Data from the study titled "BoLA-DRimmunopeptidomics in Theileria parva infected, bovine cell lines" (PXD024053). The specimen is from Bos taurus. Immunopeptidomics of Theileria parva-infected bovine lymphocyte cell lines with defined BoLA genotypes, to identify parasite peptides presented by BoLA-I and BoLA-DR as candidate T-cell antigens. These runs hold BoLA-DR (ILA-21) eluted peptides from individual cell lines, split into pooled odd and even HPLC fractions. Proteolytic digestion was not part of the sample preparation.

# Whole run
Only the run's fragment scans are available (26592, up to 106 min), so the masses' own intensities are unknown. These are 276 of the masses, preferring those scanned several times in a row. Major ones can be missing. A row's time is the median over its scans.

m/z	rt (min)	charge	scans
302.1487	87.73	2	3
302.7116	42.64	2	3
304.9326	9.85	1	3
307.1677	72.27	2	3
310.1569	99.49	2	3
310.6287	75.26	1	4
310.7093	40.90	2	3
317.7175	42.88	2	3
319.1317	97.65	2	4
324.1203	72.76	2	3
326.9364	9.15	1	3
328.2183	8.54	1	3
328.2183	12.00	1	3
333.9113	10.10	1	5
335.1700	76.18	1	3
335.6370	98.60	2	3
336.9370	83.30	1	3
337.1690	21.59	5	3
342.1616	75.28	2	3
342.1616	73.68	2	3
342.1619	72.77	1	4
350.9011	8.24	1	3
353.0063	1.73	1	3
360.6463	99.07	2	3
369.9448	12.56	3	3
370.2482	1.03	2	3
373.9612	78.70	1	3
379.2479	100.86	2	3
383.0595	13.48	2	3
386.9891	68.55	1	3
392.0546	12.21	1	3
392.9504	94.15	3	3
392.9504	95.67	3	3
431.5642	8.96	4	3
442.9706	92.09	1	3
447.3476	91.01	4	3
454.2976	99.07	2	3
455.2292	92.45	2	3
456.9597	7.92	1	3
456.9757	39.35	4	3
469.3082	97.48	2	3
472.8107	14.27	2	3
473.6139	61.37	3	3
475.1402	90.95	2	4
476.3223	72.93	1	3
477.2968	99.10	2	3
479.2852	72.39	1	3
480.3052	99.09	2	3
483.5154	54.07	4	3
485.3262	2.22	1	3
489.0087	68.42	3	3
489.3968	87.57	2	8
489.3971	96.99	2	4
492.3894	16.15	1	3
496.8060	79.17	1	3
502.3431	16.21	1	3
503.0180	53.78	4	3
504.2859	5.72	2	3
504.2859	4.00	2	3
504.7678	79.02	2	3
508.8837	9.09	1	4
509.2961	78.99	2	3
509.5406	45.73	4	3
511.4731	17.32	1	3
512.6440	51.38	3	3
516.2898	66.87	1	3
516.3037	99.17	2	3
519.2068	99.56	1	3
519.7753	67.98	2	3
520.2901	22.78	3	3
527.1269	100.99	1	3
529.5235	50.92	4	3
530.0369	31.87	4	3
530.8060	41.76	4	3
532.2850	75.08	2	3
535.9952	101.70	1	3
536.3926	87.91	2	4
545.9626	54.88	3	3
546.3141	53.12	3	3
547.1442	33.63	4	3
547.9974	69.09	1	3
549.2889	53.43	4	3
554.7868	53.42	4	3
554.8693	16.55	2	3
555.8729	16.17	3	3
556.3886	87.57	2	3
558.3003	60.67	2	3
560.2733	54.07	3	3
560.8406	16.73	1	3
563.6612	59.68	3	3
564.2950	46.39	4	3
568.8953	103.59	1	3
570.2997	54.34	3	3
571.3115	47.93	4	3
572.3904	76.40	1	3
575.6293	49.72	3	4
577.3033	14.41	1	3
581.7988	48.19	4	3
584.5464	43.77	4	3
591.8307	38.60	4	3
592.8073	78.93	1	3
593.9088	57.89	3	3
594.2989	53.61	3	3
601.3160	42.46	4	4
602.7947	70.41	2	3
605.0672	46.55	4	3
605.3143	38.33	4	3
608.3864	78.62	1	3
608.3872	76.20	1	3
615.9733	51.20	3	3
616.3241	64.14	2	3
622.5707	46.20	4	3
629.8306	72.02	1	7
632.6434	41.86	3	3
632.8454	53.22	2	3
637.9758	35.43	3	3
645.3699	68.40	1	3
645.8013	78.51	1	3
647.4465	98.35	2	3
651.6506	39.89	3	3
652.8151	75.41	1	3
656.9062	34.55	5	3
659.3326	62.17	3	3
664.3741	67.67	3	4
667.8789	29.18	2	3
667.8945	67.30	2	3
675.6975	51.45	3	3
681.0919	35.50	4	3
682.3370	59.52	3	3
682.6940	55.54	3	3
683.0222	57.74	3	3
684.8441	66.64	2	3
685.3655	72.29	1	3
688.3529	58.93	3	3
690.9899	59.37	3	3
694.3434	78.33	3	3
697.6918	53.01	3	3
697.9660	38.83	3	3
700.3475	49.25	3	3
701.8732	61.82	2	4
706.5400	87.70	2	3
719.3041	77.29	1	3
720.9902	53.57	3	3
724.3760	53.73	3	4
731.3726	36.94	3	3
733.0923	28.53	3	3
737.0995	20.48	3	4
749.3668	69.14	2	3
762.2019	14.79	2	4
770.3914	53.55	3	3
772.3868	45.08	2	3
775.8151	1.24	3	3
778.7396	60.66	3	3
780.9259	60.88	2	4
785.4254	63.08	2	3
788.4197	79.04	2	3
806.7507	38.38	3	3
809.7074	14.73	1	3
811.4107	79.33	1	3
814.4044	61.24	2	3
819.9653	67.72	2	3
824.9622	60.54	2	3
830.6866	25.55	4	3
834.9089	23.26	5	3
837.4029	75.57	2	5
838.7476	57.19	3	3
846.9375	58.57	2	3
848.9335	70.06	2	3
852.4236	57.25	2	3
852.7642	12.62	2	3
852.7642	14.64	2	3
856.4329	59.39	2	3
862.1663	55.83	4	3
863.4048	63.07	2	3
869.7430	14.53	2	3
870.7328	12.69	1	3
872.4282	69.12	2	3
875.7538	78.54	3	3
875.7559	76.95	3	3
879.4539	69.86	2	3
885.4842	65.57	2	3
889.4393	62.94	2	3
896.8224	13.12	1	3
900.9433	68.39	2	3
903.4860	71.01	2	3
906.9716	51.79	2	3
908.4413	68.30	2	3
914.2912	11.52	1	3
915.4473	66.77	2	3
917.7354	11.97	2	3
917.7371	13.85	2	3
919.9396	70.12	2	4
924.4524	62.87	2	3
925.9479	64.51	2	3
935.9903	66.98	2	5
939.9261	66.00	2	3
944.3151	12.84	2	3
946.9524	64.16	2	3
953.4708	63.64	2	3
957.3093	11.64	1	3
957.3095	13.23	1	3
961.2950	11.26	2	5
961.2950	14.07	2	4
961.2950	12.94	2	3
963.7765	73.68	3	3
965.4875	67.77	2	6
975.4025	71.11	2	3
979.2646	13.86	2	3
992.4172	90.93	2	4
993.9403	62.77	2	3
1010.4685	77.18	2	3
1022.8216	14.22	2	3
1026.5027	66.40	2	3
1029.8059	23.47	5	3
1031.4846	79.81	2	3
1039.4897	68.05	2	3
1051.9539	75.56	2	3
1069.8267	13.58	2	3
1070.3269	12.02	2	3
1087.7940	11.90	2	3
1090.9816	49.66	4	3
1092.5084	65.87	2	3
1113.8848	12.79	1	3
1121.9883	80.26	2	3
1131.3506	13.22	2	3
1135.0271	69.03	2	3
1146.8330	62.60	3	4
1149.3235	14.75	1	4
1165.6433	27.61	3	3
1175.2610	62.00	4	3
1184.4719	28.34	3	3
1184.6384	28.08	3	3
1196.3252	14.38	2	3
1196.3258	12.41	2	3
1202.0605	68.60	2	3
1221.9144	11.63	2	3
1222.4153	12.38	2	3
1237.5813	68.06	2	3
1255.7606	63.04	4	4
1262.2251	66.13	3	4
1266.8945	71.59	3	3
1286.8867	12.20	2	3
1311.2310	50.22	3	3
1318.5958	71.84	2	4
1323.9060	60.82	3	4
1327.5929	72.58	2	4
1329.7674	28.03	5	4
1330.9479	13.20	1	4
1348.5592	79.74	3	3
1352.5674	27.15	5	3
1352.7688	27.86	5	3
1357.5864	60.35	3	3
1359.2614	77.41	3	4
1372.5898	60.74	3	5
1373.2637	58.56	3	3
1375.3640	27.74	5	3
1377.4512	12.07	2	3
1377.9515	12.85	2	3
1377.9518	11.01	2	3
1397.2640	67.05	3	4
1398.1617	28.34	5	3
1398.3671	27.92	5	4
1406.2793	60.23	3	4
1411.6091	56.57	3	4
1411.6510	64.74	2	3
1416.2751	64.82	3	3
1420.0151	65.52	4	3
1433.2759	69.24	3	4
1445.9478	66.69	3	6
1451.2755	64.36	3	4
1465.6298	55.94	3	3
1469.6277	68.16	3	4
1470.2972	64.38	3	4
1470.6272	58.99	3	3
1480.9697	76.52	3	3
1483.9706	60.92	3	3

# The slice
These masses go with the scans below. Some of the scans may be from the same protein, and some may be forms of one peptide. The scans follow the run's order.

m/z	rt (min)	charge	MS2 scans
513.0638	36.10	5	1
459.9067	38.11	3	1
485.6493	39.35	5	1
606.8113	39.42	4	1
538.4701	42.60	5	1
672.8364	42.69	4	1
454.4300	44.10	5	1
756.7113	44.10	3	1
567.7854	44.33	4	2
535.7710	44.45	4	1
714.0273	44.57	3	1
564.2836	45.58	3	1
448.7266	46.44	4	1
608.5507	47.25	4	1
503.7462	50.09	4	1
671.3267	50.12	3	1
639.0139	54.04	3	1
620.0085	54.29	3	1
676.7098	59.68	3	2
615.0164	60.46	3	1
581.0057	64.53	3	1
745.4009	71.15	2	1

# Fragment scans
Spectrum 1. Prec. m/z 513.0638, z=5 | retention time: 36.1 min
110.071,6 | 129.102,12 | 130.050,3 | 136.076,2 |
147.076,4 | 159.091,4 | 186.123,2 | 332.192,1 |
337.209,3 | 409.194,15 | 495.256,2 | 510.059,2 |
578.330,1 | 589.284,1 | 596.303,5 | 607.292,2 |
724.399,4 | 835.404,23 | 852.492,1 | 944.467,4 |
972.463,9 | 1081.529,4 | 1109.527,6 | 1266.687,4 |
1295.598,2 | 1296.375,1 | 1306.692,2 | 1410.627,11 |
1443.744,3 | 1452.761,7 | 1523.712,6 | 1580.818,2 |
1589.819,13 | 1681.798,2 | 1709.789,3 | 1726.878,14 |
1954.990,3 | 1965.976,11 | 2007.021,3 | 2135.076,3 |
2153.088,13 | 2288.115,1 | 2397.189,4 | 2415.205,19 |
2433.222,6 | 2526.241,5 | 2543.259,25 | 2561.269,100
Marked peaks: 2561.269 [p+]; 835.404 [b7+]; 2415.205 [b19+]; 409.194 [b3+]; 1726.878 [y13+]; 1589.819 [y12+]; 2153.088 [y17+]; 1410.627 [b11+]; 1965.976 [b15+]; 972.463 [b8+]; 1452.761 [y11+]; 1523.712 [b12+]; 1109.527 [b9+]; 110.071 [immonium H]; 596.303 [y5+]; 724.399 [y6+]; 147.076 [y1+]; 1266.687 [y10+]; 159.091 [immonium W]; 1081.529 [a9+]; 944.467 [a8+]; 2397.189 [b19-H2O+]; 1709.789 [b13+]; 1954.990 [y15+]; 2135.076 [y17-H2O+]; 130.050 [y1-NH3+]; 607.292 [b5+]; 186.123 [internal GK]; 1681.798 [a13+]; 136.076 [immonium Y]; 495.256 [y4+]; 1295.598 [b10+]; 332.192 [y3+]; 852.492 [y7+]; 589.284 [b5-H2O+]
Leading candidate: HRDPTLDHHWDLWKKTYGKQ
How sure: near certain
Also possible: none

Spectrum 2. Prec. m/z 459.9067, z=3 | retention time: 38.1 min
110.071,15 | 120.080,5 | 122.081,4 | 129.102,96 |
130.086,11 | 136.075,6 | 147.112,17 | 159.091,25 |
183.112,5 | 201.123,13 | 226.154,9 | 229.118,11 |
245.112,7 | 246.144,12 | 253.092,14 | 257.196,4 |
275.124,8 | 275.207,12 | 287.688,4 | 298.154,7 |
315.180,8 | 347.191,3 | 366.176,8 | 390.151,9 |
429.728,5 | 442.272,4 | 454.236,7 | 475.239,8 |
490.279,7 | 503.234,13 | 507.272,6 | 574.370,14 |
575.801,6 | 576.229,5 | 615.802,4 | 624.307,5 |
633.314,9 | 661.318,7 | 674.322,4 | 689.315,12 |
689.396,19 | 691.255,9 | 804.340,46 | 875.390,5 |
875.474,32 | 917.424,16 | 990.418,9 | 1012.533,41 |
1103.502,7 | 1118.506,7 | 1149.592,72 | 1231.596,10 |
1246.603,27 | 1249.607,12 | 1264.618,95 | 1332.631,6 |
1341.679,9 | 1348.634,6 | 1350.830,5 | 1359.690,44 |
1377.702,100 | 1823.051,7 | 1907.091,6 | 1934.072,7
Marked peaks: 1377.702 [p+]; 129.102 [y1-H2O+]; 1264.618 [y9+]; 1149.592 [y8+]; 804.340 [b6+]; 1012.533 [y7+]; 875.474 [y6+]; 1246.603 [y9-H2O+]; 159.091 [immonium W]; 689.396 [y5+]; 147.112 [y1+]; 917.424 [b7+]; 110.071 [immonium H]; 253.092 [internal DH]; 574.370 [y4+]; 201.123 [a2+]; 503.234 [b4+]; 275.207 [y2+]; 689.315 [b5+]; 229.118 [b2+]; 130.086 [y1-NH3+]; 1231.596 [b9+]; 390.151 [internal DHH]; 315.180 [internal WK]; 275.124 [internal HH]; 366.176 [b3+]; 475.239 [a4+]; 661.318 [a5+]; 1103.502 [b8+]; 576.229 [internal DHHW]; 429.728 [y6-NH3++]; 257.196 [y2-H2O+]; 287.688 [y4++]
Leading candidate: LDHHWDLWKK
How sure: near certain
Also possible: none

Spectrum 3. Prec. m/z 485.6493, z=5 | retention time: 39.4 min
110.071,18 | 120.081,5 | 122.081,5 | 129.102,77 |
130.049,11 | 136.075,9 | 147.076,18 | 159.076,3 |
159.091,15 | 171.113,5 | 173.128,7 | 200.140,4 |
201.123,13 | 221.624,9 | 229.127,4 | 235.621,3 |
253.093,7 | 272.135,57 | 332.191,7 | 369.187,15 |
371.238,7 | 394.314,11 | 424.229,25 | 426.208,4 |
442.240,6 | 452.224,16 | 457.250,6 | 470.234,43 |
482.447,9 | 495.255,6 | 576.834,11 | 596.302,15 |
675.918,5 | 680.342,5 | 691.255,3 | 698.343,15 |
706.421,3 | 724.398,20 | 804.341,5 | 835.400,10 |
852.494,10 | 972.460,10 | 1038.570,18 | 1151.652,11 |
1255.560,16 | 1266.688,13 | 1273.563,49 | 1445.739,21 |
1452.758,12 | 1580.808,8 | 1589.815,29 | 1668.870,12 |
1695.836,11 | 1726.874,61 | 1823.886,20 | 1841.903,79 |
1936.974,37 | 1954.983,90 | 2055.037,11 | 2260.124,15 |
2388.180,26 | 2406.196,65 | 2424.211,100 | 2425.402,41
Compared with scan 1, the neutral mass is about 137.07 Da lighter. Recurring here: scan 1's y5+, y6+, y7+, y10+, y11+, y12+, y13+ and y15+. Moved by the same mass: scan 1's b7+ to 698.343 (b6+ here), b8+ to 835.400 (b7+ here), b9+ to 972.460 (b8+ here), b11+ to 1273.563 (b10+ here).
Marked peaks: 2424.211 [p+]; 1954.983 [y15+]; 1841.903 [y14+]; 1726.874 [y13+]; 272.135 [b2+]; 1273.563 [b10+]; 470.234 [b4+]; 1936.974 [y15-H2O+]; 1589.815 [y12+]; 1823.886 [y14-H2O+]; 724.398 [y6+]; 110.071 [immonium H]; 147.076 [y1+]; 1038.570 [y8+]; 452.224 [b4-H2O+]; 1255.560 [b10-H2O+]; 159.091 [immonium W]; 2260.124 [b18-H2O+]; 369.187 [b3+]; 698.343 [b6+]; 596.302 [y5+]; 1266.688 [y10+]; 1452.758 [y11+]; 130.049 [y1-NH3+]; 1151.652 [y9+]; 835.400 [b7+]; 852.494 [y7+]; 972.460 [b8+]; 136.075 [immonium Y]; 253.093 [internal DH]; 332.191 [y3+]; 495.255 [y4+]; 442.240 [a4+]; 235.621 [b4++]
Leading candidate: RDPTLDHHWDLWKKTYGKQ
How sure: near certain
Also possible: none

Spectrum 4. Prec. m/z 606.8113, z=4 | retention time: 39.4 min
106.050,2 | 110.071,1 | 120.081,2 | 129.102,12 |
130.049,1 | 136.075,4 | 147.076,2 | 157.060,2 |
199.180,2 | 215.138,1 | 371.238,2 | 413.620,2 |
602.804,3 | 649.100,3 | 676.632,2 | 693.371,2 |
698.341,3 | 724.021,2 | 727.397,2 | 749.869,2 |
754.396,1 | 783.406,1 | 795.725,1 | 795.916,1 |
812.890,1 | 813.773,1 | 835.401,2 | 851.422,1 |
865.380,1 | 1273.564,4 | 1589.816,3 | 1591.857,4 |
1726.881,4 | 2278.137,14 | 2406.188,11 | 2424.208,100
The same neutral mass as scan 3, at another charge and at about the same time. Recurring here: scan 3's b6+, b7+, b10+, y1+, y12+ and y13+.
Marked peaks: 2424.208 [p+]; 2278.137 [b18+]; 1726.881 [y13+]; 1273.564 [b10+]; 136.075 [immonium Y]; 698.341 [b6+]; 1589.816 [y12+]; 147.076 [y1+]; 835.401 [b7+]; 110.071 [immonium H]; 130.049 [y1-NH3+]
Leading candidate: RDPTLDHHWDLWKKTYGKQ
How sure: toss-up
Also possible: none

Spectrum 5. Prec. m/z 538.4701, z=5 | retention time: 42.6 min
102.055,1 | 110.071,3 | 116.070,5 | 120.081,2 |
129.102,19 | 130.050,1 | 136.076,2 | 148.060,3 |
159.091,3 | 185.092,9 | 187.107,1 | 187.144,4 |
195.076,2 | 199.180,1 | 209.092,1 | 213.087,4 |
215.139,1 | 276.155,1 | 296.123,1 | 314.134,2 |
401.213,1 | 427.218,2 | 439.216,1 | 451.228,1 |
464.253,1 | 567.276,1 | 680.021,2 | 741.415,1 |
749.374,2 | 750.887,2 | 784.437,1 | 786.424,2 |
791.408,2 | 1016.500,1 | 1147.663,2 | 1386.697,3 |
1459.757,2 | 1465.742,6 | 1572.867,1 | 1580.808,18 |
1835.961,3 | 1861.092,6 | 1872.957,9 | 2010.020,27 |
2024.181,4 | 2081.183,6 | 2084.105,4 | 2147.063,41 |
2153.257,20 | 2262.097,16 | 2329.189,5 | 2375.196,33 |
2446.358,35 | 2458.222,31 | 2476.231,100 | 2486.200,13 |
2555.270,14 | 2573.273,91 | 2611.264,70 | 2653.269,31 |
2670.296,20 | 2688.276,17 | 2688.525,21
Marked peaks: 2476.231 [y19+]; 2573.273 [y20+]; 2147.063 [y16+]; 2375.196 [y18+]; 2458.222 [y19-H2O+]; 2010.020 [y15+]; 2262.097 [y17+]; 2555.270 [y20-H2O+]; 185.092 [a2+]; 1872.957 [y14+]; 213.087 [b2+]; 187.144 [internal TL-CO]; 159.091 [immonium W]; 110.071 [immonium H]; 148.060 [y1+]; 136.076 [immonium Y]; 427.218 [b4+]; 314.134 [b3+]; 786.424 [y12++]; 195.076 [b2-H2O+]; 439.216 [y3+]; 102.055 [immonium E]; 130.050 [y1-H2O+]; 1016.500 [y8+]; 215.139 [internal TL]; 276.155 [y2+]; 567.276 [y4+]; 296.123 [b3-H2O+]
Leading candidate: DPTLDHHWDLWKKTYGKQYKE
How sure: near certain
Also possible: none

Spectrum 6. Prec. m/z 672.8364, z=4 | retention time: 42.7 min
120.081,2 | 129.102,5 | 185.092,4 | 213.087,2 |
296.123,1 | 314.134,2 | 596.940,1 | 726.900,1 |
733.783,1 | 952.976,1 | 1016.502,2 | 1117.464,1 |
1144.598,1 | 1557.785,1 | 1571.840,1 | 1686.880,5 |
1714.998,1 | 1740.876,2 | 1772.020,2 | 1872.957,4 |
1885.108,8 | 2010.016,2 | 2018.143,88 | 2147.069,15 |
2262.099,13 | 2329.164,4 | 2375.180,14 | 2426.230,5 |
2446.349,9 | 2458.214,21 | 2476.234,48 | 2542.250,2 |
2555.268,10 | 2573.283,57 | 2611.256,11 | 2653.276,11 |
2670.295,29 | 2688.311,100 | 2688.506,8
Same neutral mass as scan 5, in a different charge state and at about the same time. The peaks in common include scan 5's y8+, y14+, y15+, y16+, y17+, y18+, y19+ and y20+.
Marked peaks: 2688.311 [p+]; 2573.283 [y20+]; 2476.234 [y19+]; 2458.214 [y19-H2O+]; 2147.069 [y16+]; 2375.180 [y18+]; 2262.099 [y17+]; 2555.268 [y20-H2O+]; 1686.880 [y13+]; 1872.957 [y14+]; 185.092 [a2+]; 1016.502 [y8+]; 2010.016 [y15+]; 314.134 [b3+]; 213.087 [b2+]; 1144.598 [y9+]; 1117.464 [b9+]; 1571.840 [y12+]; 296.123 [b3-H2O+]
Leading candidate: DPTLDHHWDLWKKTYGKQYKE
How sure: near certain
Also possible: none

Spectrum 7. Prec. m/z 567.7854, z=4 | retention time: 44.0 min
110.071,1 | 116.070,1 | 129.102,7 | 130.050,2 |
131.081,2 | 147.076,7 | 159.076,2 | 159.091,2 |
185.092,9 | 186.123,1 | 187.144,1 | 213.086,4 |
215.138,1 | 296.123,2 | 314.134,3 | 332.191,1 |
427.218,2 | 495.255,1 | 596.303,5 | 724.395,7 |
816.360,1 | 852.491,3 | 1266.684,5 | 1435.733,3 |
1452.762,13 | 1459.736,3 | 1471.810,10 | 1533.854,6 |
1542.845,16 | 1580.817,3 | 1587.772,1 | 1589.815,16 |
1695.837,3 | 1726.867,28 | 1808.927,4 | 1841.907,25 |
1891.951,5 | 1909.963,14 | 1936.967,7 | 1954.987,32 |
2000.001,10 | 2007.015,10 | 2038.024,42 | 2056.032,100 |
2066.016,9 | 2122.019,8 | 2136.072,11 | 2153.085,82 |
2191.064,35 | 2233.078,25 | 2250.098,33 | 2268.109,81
Against scan 3, the neutral mass is about 156.10 Da lighter. Recurring here: that scan's y6+, y7+, y10+, y11+, y12+, y13+, y14+ and y15+. Shifted by that mass: scan 3's b3+ to 213.086 (b2+ here), b4+ to 314.134 (b3+ here), b8+ to 816.360 (b7+ here).
Marked peaks: 2056.032 [y16+]; 2153.085 [y17+]; 2268.109 [p+]; 2038.024 [y16-H2O+]; 1954.987 [y15+]; 1726.867 [y13+]; 1841.907 [y14+]; 1589.815 [y12+]; 1452.762 [y11+]; 2136.072 [y17-NH3+]; 185.092 [a2+]; 724.395 [y6+]; 147.076 [y1+]; 596.303 [y5+]; 1266.684 [y10+]; 213.086 [b2+]; 314.134 [b3+]; 1435.733 [y11-NH3+]; 852.491 [y7+]; 159.091 [immonium W]; 130.050 [y1-NH3+]; 427.218 [b4+]; 296.123 [b3-H2O+]; 110.071 [immonium H]; 816.360 [b7+]; 186.123 [internal GK]; 495.255 [y4+]; 187.144 [internal TL-CO]; 215.138 [internal TL]; 332.191 [y3+]
Leading candidate: DPTLDHHWDLWKKTYGKQ
How sure: near certain
Also possible: none

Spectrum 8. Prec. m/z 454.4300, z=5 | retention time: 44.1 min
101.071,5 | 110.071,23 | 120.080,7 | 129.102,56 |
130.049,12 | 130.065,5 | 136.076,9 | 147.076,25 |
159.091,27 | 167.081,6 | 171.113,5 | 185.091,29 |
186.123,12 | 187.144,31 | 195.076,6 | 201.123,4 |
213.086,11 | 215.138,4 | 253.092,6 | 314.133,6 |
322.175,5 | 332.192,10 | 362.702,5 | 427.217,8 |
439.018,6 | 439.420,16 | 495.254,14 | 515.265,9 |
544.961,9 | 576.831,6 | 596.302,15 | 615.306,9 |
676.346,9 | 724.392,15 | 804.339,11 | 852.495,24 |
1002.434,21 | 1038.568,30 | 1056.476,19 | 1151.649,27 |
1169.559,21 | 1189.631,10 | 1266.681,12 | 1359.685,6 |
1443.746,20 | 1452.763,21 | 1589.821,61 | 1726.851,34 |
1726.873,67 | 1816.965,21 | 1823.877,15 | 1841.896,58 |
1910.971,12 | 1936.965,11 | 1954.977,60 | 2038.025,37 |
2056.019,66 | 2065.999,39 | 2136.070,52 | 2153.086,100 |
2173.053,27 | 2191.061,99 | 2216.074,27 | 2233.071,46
Same neutral mass as scan 7, in a different charge state and at about the same time. Shared peaks include scan 7's y10+, y11+, y12+, y13+, y14+, y15+, y16+ and y17+.
Marked peaks: 2153.086 [y17+]; 1726.873 [y13+]; 2056.019 [y16+]; 1589.821 [y12+]; 1954.977 [y15+]; 1841.896 [y14+]; 2136.070 [y17-NH3+]; 2038.025 [y16-H2O+]; 187.144 [internal TL-CO]; 1038.568 [y8+]; 185.091 [a2+]; 159.091 [immonium W]; 1151.649 [y9+]; 147.076 [y1+]; 852.495 [y7+]; 110.071 [immonium H]; 1452.763 [y11+]; 1002.434 [b8+]; 596.302 [y5+]; 1823.877 [y14-H2O+]; 724.392 [y6+]; 495.254 [y4+]; 186.123 [internal GK]; 130.049 [y1-NH3+]; 1266.681 [y10+]; 213.086 [b2+]; 332.192 [y3+]; 136.076 [immonium Y]; 427.217 [b4+]; 253.092 [internal DH]; 314.133 [b3+]; 195.076 [b2-H2O+]; 101.071 [immonium Q]; 362.702 [y6++]; 215.138 [internal TL]
Leading candidate: DPTLDHHWDLWKKTYGKQ
How sure: near certain
Also possible: none

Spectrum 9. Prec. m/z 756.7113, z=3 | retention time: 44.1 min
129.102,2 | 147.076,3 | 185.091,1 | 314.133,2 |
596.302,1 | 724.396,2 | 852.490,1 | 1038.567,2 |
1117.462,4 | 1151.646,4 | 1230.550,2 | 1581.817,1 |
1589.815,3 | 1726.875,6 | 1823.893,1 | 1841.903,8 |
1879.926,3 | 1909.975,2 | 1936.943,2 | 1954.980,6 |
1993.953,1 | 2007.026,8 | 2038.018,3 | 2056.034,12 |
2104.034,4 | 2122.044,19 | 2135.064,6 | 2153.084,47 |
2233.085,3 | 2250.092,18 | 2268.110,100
Same neutral mass as scan 7, in a different charge state and at about the same time. Shared peaks include that scan's y6+, y7+, y12+, y13+, y14+, y15+, y16+ and y17+.
Marked peaks: 2268.110 [p+]; 2153.084 [y17+]; 2122.044 [b17+]; 2056.034 [y16+]; 1841.903 [y14+]; 1954.980 [y15+]; 1726.875 [y13+]; 2135.064 [y17-H2O+]; 1151.646 [y9+]; 1117.462 [b9+]; 2104.034 [b17-H2O+]; 147.076 [y1+]; 1589.815 [y12+]; 2038.018 [y16-H2O+]; 724.396 [y6+]; 1936.943 [b15+]; 1230.550 [b10+]; 1038.567 [y8+]; 314.133 [b3+]; 1823.893 [y14-H2O+]; 1993.953 [b16+]; 852.490 [y7+]; 596.302 [y5+]; 185.091 [a2+]
Leading candidate: DPTLDHHWDLWKKTYGKQ
How sure: near certain
Also possible: none

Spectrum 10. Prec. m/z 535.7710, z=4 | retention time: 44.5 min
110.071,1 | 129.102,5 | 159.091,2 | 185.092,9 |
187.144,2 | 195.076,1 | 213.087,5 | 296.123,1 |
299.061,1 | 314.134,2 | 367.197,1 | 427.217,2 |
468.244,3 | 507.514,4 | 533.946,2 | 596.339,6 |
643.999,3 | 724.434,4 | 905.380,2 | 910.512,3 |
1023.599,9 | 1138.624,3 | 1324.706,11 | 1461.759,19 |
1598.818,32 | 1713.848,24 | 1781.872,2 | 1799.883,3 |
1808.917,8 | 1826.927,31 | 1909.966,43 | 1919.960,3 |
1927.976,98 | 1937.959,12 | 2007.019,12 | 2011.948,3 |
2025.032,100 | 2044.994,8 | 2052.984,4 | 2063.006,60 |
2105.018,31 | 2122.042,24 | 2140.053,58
Compared with scan 9, the neutral mass is about 128.06 Da lighter. The peaks in common include that scan's b3+. Shifted by that mass: scan 9's y5+ to 468.244 (y4+ here), y6+ to 596.339 (y5+ here), y7+ to 724.434 (y6+ here), y8+ to 910.512 (y7+ here), y9+ to 1023.599 (y8+ here).
Marked peaks: 2025.032 [y16+]; 1927.976 [y15+]; 2140.053 [p+]; 1909.966 [y15-H2O+]; 1598.818 [y12+]; 1826.927 [y14+]; 1713.848 [y13+]; 1461.759 [y11+]; 2007.019 [y16-H2O+]; 1324.706 [y10+]; 1023.599 [y8+]; 185.092 [a2+]; 1808.917 [y14-H2O+]; 596.339 [y5+]; 129.102 [y1-H2O+]; 213.087 [b2+]; 724.434 [y6+]; 468.244 [y4+]; 1138.624 [y9+]; 910.512 [y7+]; 159.091 [immonium W]; 314.134 [b3+]; 427.217 [b4+]; 195.076 [b2-H2O+]; 110.071 [immonium H]; 296.123 [b3-H2O+]; 367.197 [y3+]
Leading candidate: DPTLDHHWDLWKKTYGK
How sure: near certain
Also possible: none

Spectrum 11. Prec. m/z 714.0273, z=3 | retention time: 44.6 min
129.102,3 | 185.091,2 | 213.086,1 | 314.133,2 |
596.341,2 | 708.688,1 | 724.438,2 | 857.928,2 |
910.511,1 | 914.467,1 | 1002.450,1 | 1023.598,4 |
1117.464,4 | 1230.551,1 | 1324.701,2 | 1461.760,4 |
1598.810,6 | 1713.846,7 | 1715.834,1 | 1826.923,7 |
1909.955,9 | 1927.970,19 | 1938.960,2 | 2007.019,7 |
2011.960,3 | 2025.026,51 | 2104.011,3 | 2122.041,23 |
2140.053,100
Same neutral mass as scan 10, at another charge and at about the same time. Recurring here: scan 10's y8+, y10+, y11+, y12+, y13+, y14+, y15+ and y16+.
Marked peaks: 2140.053 [p+]; 2025.026 [y16+]; 1927.970 [y15+]; 1909.955 [y15-H2O+]; 2007.019 [y16-H2O+]; 1826.923 [y14+]; 1713.846 [y13+]; 1598.810 [y12+]; 1023.598 [y8+]; 1117.464 [b9+]; 1461.760 [y11+]; 129.102 [y1-H2O+]; 1324.701 [y10+]; 185.091 [a2+]; 596.341 [y5+]; 724.438 [y6+]; 314.133 [b3+]; 910.511 [y7+]; 1002.450 [b8+]; 1230.551 [b10+]; 213.086 [b2+]
Leading candidate: DPTLDHHWDLWKKTYGK
How sure: near certain
Also possible: none

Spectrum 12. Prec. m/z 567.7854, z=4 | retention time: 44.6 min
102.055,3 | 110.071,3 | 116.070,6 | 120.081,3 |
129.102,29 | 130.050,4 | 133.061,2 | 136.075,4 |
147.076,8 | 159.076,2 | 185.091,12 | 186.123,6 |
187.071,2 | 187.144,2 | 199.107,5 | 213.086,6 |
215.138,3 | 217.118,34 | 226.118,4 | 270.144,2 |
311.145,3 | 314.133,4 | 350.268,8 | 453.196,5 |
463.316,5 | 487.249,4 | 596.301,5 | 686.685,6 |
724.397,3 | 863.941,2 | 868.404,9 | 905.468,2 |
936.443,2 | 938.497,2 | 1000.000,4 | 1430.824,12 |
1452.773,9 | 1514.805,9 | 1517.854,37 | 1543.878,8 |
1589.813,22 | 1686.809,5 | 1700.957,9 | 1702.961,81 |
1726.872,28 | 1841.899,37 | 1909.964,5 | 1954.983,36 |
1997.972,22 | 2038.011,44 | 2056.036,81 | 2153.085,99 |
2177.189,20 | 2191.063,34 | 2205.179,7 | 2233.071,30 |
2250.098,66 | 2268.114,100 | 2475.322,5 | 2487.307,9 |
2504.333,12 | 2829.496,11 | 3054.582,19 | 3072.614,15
The same precursor as scan 7. Shared peaks include scan 7's y5+, y6+, y12+, y13+, y14+, y15+, y16+ and y17+.
Marked peaks: 2268.114 [p+]; 2153.085 [y17+]; 2056.036 [y16+]; 2038.011 [y16-H2O+]; 1841.899 [y14+]; 1954.983 [y15+]; 1726.872 [y13+]; 1589.813 [y12+]; 185.091 [a2+]; 147.076 [y1+]; 213.086 [b2+]; 596.301 [y5+]; 136.075 [immonium Y]; 130.050 [y1-NH3+]; 314.133 [b3+]; 110.071 [immonium H]; 724.397 [y6+]; 863.941 [y13++]
Leading candidate: DPTLDHHWDLWKKTYGKQ
How sure: near certain
Also possible: none

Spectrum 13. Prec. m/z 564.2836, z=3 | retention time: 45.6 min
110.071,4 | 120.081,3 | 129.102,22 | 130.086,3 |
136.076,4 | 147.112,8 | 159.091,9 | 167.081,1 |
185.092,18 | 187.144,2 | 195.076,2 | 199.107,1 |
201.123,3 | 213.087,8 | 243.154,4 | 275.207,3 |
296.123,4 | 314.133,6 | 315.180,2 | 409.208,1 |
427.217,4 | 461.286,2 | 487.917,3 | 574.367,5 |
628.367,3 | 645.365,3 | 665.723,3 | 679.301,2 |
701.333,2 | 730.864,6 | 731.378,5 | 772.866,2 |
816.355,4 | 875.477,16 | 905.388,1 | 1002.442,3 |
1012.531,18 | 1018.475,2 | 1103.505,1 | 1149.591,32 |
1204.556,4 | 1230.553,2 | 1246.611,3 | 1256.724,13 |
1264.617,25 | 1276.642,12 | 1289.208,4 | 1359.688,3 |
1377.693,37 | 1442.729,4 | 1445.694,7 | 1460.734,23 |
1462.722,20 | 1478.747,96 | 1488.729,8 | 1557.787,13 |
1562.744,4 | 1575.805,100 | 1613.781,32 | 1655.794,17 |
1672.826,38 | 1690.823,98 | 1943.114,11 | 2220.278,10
Against scan 2, the neutral mass is about 313.13 Da heavier. Shared peaks include that scan's y1+, y2+, y4+, y6+, y7+, y8+ and y9+. Moved by the same mass: that scan's b3+ to 679.301 (b6+ here), b4+ to 816.355 (b7+ here), b5+ to 1002.442 (b8+ here), b7+ to 1230.553 (b10+ here).
Marked peaks: 1575.805 [y12+]; 1690.823 [p+]; 1478.747 [y11+]; 1377.693 [y10+]; 1149.591 [y8+]; 1264.617 [y9+]; 1460.734 [y11-H2O+]; 129.102 [y1-H2O+]; 1012.531 [y7+]; 185.092 [a2+]; 875.477 [y6+]; 1557.787 [y12-H2O+]; 159.091 [immonium W]; 147.112 [y1+]; 213.087 [b2+]; 314.133 [b3+]; 574.367 [y4+]; 296.123 [b3-H2O+]; 110.071 [immonium H]; 816.355 [b7+]; 427.217 [b4+]; 1246.611 [y9-H2O+]; 1359.688 [y10-H2O+]; 275.207 [y2+]; 1002.442 [b8+]; 130.086 [y1-NH3+]; 772.866 [b12++]; 315.180 [internal WK]; 701.333 [internal PTLDHH]; 461.286 [y3+]; 1230.553 [b10+]; 195.076 [b2-H2O+]; 679.301 [b6+]; 199.107 [internal PT]; 409.208 [b4-H2O+]
Leading candidate: DPTLDHHWDLWKK
How sure: near certain
Also possible: none

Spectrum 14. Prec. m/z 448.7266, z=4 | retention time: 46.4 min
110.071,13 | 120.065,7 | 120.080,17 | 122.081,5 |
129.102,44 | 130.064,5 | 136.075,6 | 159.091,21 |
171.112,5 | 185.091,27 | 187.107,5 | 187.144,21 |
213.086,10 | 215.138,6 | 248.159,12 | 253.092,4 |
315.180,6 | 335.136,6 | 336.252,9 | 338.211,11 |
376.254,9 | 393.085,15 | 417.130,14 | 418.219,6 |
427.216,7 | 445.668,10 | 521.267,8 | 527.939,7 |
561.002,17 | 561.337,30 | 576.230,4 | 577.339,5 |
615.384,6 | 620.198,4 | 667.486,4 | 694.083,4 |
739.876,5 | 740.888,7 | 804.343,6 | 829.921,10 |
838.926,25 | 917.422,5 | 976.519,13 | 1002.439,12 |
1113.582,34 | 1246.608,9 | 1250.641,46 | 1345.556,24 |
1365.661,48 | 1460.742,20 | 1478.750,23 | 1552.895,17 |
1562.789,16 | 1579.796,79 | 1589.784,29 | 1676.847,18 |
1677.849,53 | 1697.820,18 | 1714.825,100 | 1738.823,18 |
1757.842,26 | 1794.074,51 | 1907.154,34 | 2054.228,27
Compared with scan 13, the neutral mass is about 101.05 Da heavier. The peaks in common include scan 13's b2+, b4+ and b8+. Shifted by that mass: that scan's y1+ to 248.159 (y2+ here), y2+ to 376.254 (y3+ here), y6+ to 976.519 (y7+ here), y7+ to 1113.582 (y8+ here), y8+ to 1250.641 (y9+ here).
Marked peaks: 1579.796 [y12+]; 1365.661 [y10+]; 1250.641 [y9+]; 1113.582 [y8+]; 185.091 [a2+]; 838.926 [y13++]; 1478.750 [y11+]; 187.144 [internal TL-CO]; 159.091 [immonium W]; 1460.742 [y11-H2O+]; 1676.847 [y13+]; 110.071 [immonium H]; 976.519 [y7+]; 248.159 [y2+]; 1002.439 [b8+]; 338.211 [y5++]; 829.921 [y13-H2O++]; 213.086 [b2+]; 376.254 [y3+]; 427.216 [b4+]; 120.065 [y1+]; 315.180 [internal WK]; 215.138 [internal TL]; 739.876 [y11++]; 576.230 [internal DHHW]; 253.092 [internal DH]
Leading candidate: DPTLDHHWDLWKKT
How sure: near certain
Also possible: none

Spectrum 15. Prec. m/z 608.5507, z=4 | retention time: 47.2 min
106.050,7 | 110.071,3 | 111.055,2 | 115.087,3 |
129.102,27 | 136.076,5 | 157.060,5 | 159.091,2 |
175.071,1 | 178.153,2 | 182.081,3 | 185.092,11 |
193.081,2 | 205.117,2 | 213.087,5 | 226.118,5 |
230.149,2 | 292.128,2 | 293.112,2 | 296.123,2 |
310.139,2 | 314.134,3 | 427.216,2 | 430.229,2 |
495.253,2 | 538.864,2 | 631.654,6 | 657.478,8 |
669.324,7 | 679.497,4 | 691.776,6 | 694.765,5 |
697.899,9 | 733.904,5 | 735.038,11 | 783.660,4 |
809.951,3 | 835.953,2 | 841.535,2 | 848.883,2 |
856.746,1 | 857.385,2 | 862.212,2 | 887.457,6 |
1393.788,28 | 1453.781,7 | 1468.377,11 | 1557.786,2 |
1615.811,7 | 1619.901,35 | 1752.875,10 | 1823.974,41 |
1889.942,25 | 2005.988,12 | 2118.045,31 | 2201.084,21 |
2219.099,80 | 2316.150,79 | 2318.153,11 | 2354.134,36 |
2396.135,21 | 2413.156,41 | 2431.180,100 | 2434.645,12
Against scan 8, this peptide measures about 163.06 Da heavier. The peaks in common include scan 8's b2+, b3+ and b4+. Shifted by that mass: that scan's y1+ to 310.139 (y2+ here), y3+ to 495.253 (y4+ here), y6+ to 887.457 (y7+ here), y11+ to 1615.811 (y12+ here), y12+ to 1752.875 (y13+ here).
Marked peaks: 2431.180 [p+]; 2219.099 [y17+]; 2316.150 [y18+]; 2118.045 [y16+]; 1889.942 [y14+]; 2201.084 [y17-H2O+]; 185.092 [a2+]; 1752.875 [y13+]; 1615.811 [y12+]; 887.457 [y7+]; 213.087 [b2+]; 136.076 [immonium Y]; 314.134 [b3+]; 182.081 [y1+]; 110.071 [immonium H]; 159.091 [immonium W]; 310.139 [y2+]; 296.123 [b3-H2O+]; 293.112 [y2-NH3+]; 427.216 [b4+]; 495.253 [y4+]; 292.128 [y2-H2O+]
Leading candidate: DPTLDHHWDLWKKTYGKQY
How sure: near certain
Also possible: none

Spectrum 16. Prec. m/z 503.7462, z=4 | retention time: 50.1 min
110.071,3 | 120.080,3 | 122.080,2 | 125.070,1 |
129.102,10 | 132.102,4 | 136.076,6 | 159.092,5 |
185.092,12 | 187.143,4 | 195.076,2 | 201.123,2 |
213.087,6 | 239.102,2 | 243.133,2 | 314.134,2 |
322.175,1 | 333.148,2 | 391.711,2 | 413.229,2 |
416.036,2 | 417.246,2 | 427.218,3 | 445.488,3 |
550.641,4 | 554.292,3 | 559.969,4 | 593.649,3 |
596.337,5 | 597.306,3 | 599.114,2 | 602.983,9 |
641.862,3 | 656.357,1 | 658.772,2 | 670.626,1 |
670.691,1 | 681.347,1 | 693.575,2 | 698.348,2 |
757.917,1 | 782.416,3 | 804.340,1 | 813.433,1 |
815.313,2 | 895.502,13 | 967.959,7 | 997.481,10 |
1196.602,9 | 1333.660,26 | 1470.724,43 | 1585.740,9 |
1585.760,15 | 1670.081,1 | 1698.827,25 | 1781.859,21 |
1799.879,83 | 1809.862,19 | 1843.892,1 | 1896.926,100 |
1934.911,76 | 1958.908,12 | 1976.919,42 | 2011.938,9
Compared with scan 10, the neutral mass is about 128.10 Da lighter. The peaks in common include that scan's b2+, b3+ and b4+. Shifted by that mass: scan 10's y3+ to 239.102 (y2+ here), y6+ to 596.337 (y5+ here), y7+ to 782.416 (y6+ here), y8+ to 895.502 (y7+ here), y10+ to 1196.602 (y9+ here).
Marked peaks: 1896.926 [y15+]; 1799.879 [y14+]; 1470.724 [y11+]; 1333.660 [y10+]; 1698.827 [y13+]; 1781.859 [y14-H2O+]; 1585.760 [y12+]; 895.502 [y7+]; 185.092 [a2+]; 1196.602 [y9+]; 213.087 [b2+]; 136.076 [immonium Y]; 159.092 [immonium W]; 596.337 [y5+]; 427.218 [b4+]; 110.071 [immonium H]; 782.416 [y6+]; 239.102 [y2+]; 195.076 [b2-H2O+]; 314.134 [b3+]; 391.711 [y6++]
Leading candidate: DPTLDHHWDLWKKTYG
How sure: near certain
Also possible: none

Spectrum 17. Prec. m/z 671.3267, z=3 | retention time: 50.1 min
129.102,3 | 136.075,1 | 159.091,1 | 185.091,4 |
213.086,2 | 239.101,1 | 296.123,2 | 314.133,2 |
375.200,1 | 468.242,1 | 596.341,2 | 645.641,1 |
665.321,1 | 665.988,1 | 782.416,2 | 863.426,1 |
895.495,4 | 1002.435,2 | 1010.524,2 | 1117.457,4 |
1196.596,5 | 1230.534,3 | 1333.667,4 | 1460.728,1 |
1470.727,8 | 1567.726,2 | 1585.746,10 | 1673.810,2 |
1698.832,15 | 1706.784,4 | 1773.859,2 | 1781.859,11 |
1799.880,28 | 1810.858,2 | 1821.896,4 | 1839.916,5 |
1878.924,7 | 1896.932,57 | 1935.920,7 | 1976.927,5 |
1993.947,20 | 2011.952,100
Same neutral mass as scan 16, at another charge and at about the same time. Recurring here: that scan's y7+, y9+, y10+, y11+, y12+, y13+, y14+ and y15+.
Marked peaks: 2011.952 [p+]; 1896.932 [y15+]; 1799.880 [y14+]; 1698.832 [y13+]; 1781.859 [y14-H2O+]; 1585.746 [y12+]; 1470.727 [y11+]; 1878.924 [y15-H2O+]; 1196.596 [y9+]; 1333.667 [y10+]; 895.495 [y7+]; 1117.457 [b9+]; 185.091 [a2+]; 1230.534 [b10+]; 314.133 [b3+]; 782.416 [y6+]; 1567.726 [y12-H2O+]; 1002.435 [b8+]; 596.341 [y5+]; 213.086 [b2+]; 1010.524 [y8+]; 296.123 [b3-H2O+]; 1773.859 [b14+]; 159.091 [immonium W]; 665.321 [p-H2O+++]; 468.242 [y4+]; 239.101 [y2+]; 136.075 [immonium Y]
Leading candidate: DPTLDHHWDLWKKTYG
How sure: near certain
Also possible: none

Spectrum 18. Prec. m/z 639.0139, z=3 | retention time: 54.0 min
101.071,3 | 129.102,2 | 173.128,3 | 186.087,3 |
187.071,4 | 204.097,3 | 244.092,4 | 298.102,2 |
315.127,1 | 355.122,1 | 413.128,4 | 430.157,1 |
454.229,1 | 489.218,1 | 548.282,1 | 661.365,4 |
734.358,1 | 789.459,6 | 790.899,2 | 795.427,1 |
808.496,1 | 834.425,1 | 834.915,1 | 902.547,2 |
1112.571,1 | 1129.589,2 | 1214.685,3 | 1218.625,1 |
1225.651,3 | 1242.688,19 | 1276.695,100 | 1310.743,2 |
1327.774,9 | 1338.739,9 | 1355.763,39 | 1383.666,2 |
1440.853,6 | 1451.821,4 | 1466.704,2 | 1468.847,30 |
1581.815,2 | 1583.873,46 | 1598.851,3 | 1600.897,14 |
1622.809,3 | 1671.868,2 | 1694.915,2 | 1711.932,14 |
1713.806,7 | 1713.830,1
Marked peaks: 1583.873 [b13+]; 1355.763 [b11+]; 1468.847 [b12+]; 1242.688 [b10+]; 1711.932 [b14+]; 1338.739 [b11-NH3+]; 1327.774 [a11+]; 1440.853 [a12+]; 789.459 [b6+]; 244.092 [internal EN]; 187.071 [y2-NH3+]; 1451.821 [b12-NH3+]; 661.365 [b5+]; 1225.651 [b10-NH3+]; 1214.685 [a10+]; 186.087 [y2-H2O+]; 204.097 [y2+]; 101.071 [immonium Q]; 1129.589 [b9+]; 1694.915 [b14-NH3+]; 315.127 [y3-NH3+]; 1112.571 [b9-NH3+]; 548.282 [b4+]; 454.229 [internal PENL]; 430.157 [y4-NH3+]
Leading candidate: IYRDLKPENLLIDQQG
How sure: near certain
Also possible: none

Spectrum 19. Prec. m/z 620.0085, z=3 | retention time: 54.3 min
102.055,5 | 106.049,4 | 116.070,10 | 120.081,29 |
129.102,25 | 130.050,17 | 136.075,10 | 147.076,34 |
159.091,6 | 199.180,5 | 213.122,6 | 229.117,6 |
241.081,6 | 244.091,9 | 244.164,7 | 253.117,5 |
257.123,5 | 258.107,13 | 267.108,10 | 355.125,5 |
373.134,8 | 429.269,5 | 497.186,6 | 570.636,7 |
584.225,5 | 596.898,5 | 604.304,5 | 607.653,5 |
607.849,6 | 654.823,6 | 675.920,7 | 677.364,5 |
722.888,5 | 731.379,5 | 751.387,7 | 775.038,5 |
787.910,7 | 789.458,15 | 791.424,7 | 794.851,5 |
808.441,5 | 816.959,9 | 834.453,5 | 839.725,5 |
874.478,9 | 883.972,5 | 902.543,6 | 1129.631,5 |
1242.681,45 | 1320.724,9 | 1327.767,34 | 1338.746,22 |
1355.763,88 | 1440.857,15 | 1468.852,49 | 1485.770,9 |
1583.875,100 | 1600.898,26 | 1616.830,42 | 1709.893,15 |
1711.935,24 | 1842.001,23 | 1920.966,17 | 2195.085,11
Relative to scan 18, this peptide measures about 57.02 Da lighter. The peaks in common include scan 18's b6+, b10+, b11+, b12+, b13+ and b14+. Moved by the same mass: that scan's y2+ to 147.076 (y1+ here).
Marked peaks: 1583.875 [b13+]; 1355.763 [b11+]; 1468.852 [b12+]; 1242.681 [b10+]; 1327.767 [a11+]; 147.076 [y1+]; 1711.935 [b14+]; 1338.746 [b11-NH3+]; 130.050 [y1-NH3+]; 789.458 [b6+]; 1440.857 [a12+]; 258.107 [y2-NH3+]; 136.075 [immonium Y]; 244.091 [internal EN]; 373.134 [y3-NH3+]; 791.424 [y13++]; 229.117 [internal DL]; 257.123 [y2-H2O+]; 102.055 [immonium E]
Leading candidate: IYRDLKPENLLIDQQ
How sure: near certain
Also possible: none

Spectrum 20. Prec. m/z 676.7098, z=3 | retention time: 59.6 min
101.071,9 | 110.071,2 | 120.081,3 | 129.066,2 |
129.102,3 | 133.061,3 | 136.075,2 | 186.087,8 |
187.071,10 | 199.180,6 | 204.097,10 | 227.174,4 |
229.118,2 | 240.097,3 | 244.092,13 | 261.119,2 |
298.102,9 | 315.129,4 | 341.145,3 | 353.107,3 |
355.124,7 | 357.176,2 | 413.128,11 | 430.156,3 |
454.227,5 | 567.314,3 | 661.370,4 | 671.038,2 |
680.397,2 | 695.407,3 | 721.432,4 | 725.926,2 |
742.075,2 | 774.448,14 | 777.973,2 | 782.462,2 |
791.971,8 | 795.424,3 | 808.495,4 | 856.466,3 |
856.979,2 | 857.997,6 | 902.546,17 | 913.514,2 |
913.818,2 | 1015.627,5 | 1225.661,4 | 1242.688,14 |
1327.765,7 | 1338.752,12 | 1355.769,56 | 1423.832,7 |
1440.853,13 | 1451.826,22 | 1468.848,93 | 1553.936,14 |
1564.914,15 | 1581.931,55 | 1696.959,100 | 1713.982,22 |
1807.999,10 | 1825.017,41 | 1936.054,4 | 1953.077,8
Relative to scan 18, this peptide measures about 113.09 Da heavier. Shared peaks include scan 18's y2+. Moved by the same mass: that scan's b4+ to 661.370 (b5+ here), b5+ to 774.448 (b6+ here), b6+ to 902.546 (b7+ here), b9+ to 1242.688 (b10+ here), b10+ to 1355.769 (b11+ here).
Marked peaks: 1696.959 [b14+]; 1468.848 [b12+]; 1355.769 [b11+]; 1581.931 [b13+]; 1825.017 [b15+]; 1451.826 [b12-NH3+]; 902.546 [b7+]; 1564.914 [b13-NH3+]; 1242.688 [b10+]; 774.448 [b6+]; 1553.936 [a13+]; 244.092 [internal EN]; 1440.853 [a12+]; 204.097 [y2+]; 1807.999 [b15-NH3+]; 187.071 [y2-NH3+]; 101.071 [immonium Q]; 186.087 [y2-H2O+]; 1953.077 [b16+]; 1327.765 [a11+]; 199.180 [a2+]; 454.227 [internal PENL]; 227.174 [b2+]; 1225.661 [b10-NH3+]; 1936.054 [b16-NH3+]; 315.129 [y3-NH3+]; 661.370 [b5+]; 567.314 [internal PENLL]; 430.156 [y4-NH3+]; 341.145 [internal PEN]; 229.118 [internal DL]; 671.038 [p-NH3+++]; 136.075 [immonium Y]; 357.176 [internal ENL]; 680.397 [internal PENLLI]; 782.462 [b13-H2O++]; 725.926 [b12-H2O++]
Leading candidate: LIYRDLKPENLLIDQQG
How sure: near certain
Also possible: none

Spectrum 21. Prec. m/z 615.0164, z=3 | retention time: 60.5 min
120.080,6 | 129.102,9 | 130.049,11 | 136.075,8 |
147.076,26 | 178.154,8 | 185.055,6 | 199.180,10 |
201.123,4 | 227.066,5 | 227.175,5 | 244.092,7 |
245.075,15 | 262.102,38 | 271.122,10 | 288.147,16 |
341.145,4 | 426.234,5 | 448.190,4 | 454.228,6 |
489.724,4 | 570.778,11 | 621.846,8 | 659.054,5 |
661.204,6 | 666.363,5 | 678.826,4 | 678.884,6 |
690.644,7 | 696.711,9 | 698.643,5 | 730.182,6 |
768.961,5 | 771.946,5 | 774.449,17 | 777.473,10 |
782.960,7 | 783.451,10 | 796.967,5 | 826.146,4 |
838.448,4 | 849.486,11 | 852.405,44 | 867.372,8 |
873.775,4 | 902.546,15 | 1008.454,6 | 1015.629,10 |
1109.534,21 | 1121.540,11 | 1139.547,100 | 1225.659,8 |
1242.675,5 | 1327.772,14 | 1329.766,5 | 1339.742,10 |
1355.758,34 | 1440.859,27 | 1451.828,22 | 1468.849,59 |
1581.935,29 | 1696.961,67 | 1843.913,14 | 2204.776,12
Compared with scan 20, this peptide measures about 185.08 Da lighter. The peaks in common include that scan's b2+, b6+, b7+, b10+, b11+, b12+, b13+ and b14+.
Marked peaks: 1696.961 [b14+]; 1468.849 [b12+]; 262.102 [y2+]; 1355.758 [b11+]; 1581.935 [b13+]; 1440.859 [a12+]; 147.076 [y1+]; 1451.828 [b12-NH3+]; 774.449 [b6+]; 245.075 [y2-NH3+]; 902.546 [b7+]; 1327.772 [a11+]; 130.049 [y1-NH3+]; 199.180 [a2+]; 1225.659 [b10-NH3+]; 136.075 [immonium Y]; 621.846 [b10++]; 782.960 [b13-NH3++]; 244.092 [y2-H2O+]; 454.228 [internal PENL]; 227.175 [b2+]; 1242.675 [b10+]; 341.145 [internal PEN]
Leading candidate: LIYRDLKPENLLIDQ
How sure: near certain
Also possible: none

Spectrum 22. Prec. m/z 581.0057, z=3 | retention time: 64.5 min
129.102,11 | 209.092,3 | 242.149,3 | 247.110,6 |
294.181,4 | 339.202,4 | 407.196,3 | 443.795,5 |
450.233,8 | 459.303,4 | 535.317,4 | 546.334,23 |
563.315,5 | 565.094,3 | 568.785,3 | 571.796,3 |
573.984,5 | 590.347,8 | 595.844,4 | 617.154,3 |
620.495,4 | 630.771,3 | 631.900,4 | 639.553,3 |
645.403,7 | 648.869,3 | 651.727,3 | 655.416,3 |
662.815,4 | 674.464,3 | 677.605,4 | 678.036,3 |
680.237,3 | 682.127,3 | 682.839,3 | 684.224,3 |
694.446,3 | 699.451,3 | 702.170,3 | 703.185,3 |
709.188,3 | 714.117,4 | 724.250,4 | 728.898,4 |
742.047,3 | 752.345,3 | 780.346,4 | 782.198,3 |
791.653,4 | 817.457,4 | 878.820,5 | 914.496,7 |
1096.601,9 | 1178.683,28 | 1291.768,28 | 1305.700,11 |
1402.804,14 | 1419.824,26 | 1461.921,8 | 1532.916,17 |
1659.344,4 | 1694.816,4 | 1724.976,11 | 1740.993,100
Marked peaks: 1740.993 [p+]; 1178.683 [y10+]; 1291.768 [y11+]; 1419.824 [y12+]; 546.334 [y5+]; 1532.916 [y13+]; 1402.804 [y12-NH3+]; 1096.601 [b9+]; 450.233 [b4+]; 645.403 [y6+]; 563.315 [b5+]; 443.795 [y8++]; 459.303 [y4+]; 339.202 [internal PIQ]; 294.181 [a3+]; 209.092 [b2+]
Leading candidate: (pyro)-QPIQIYEKIVSGKVR
How sure: near certain
Also possible: none

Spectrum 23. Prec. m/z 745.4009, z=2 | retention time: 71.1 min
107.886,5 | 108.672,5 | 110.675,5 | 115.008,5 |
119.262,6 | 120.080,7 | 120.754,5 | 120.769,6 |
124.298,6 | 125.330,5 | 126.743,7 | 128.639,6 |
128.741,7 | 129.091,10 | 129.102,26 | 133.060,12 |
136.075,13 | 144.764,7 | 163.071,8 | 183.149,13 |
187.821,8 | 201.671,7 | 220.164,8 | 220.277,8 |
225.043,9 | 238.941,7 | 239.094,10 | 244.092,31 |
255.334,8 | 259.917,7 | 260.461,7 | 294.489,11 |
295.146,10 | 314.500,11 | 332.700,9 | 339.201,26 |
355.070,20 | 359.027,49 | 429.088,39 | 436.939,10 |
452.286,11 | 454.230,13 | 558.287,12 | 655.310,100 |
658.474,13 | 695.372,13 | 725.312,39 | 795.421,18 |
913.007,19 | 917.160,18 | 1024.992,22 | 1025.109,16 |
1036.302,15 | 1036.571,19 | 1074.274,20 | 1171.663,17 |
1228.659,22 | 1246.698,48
Marked peaks: 1246.698 [y11+]; 244.092 [b2+]; 339.201 [internal QPI]; 1228.659 [b10+]; 1036.571 [y9+]; 795.421 [y7+]; 695.372 [b6+]; 136.075 [immonium Y]; 454.230 [b4+]; 558.287 [b9++]; 452.286 [internal PIQI]; 163.071 [y2+]
Leading candidate: DQPIQIYEKIVSG
How sure: near certain
Also possible: none

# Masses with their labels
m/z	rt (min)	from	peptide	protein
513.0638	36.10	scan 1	HRDPTLDHHWDLWKKTYGKQ	CTSS
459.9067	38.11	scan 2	LDHHWDLWKK	CTSS
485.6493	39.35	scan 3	RDPTLDHHWDLWKKTYGKQ	CTSS
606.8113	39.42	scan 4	RDPTLDHHWDLWKKTYGKQ (uncertain)	CTSS, if the peptide is right
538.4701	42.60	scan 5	DPTLDHHWDLWKKTYGKQYKE	CTSS
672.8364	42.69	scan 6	DPTLDHHWDLWKKTYGKQYKE	CTSS
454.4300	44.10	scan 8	DPTLDHHWDLWKKTYGKQ	CTSS
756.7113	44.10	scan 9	DPTLDHHWDLWKKTYGKQ	CTSS
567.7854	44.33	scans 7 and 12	DPTLDHHWDLWKKTYGKQ	CTSS
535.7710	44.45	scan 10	DPTLDHHWDLWKKTYGK	CTSS
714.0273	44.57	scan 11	DPTLDHHWDLWKKTYGK	CTSS
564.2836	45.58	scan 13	DPTLDHHWDLWKK	CTSS
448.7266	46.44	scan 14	DPTLDHHWDLWKKT	CTSS
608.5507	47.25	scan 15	DPTLDHHWDLWKKTYGKQY	CTSS
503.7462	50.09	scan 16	DPTLDHHWDLWKKTYG	CTSS
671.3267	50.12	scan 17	DPTLDHHWDLWKKTYG	CTSS
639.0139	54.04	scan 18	IYRDLKPENLLIDQQG	PRKACA
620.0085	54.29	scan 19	IYRDLKPENLLIDQQ	PRKACA
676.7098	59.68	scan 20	LIYRDLKPENLLIDQQG	PRKACA
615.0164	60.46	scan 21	LIYRDLKPENLLIDQ	PRKACA
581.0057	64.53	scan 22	(pyro)-QPIQIYEKIVSGKVR	PRKACA (or a close relative)
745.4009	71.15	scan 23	DQPIQIYEKIVSG	PRKACA (or a close relative)

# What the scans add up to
- Scans 1, 2, 3, 5, 6, 7, 8, 9, 10, 11, 12, 13, 14, 15, 16 and 17: 10 peptides of Cathepsin S (CTSS, P25326). These scans cover residues 19-41 of its 331 residues. Scan 4 may belong here too.
- Scans 18, 19, 20, 21, 22 and 23: 6 peptides of cAMP-dependent protein kinase catalytic subunit alpha (PRKACA, P00517). These scans cover residues 163-179 and 242-257 of its 351 residues. 2 of the peptides could also come from a close relative.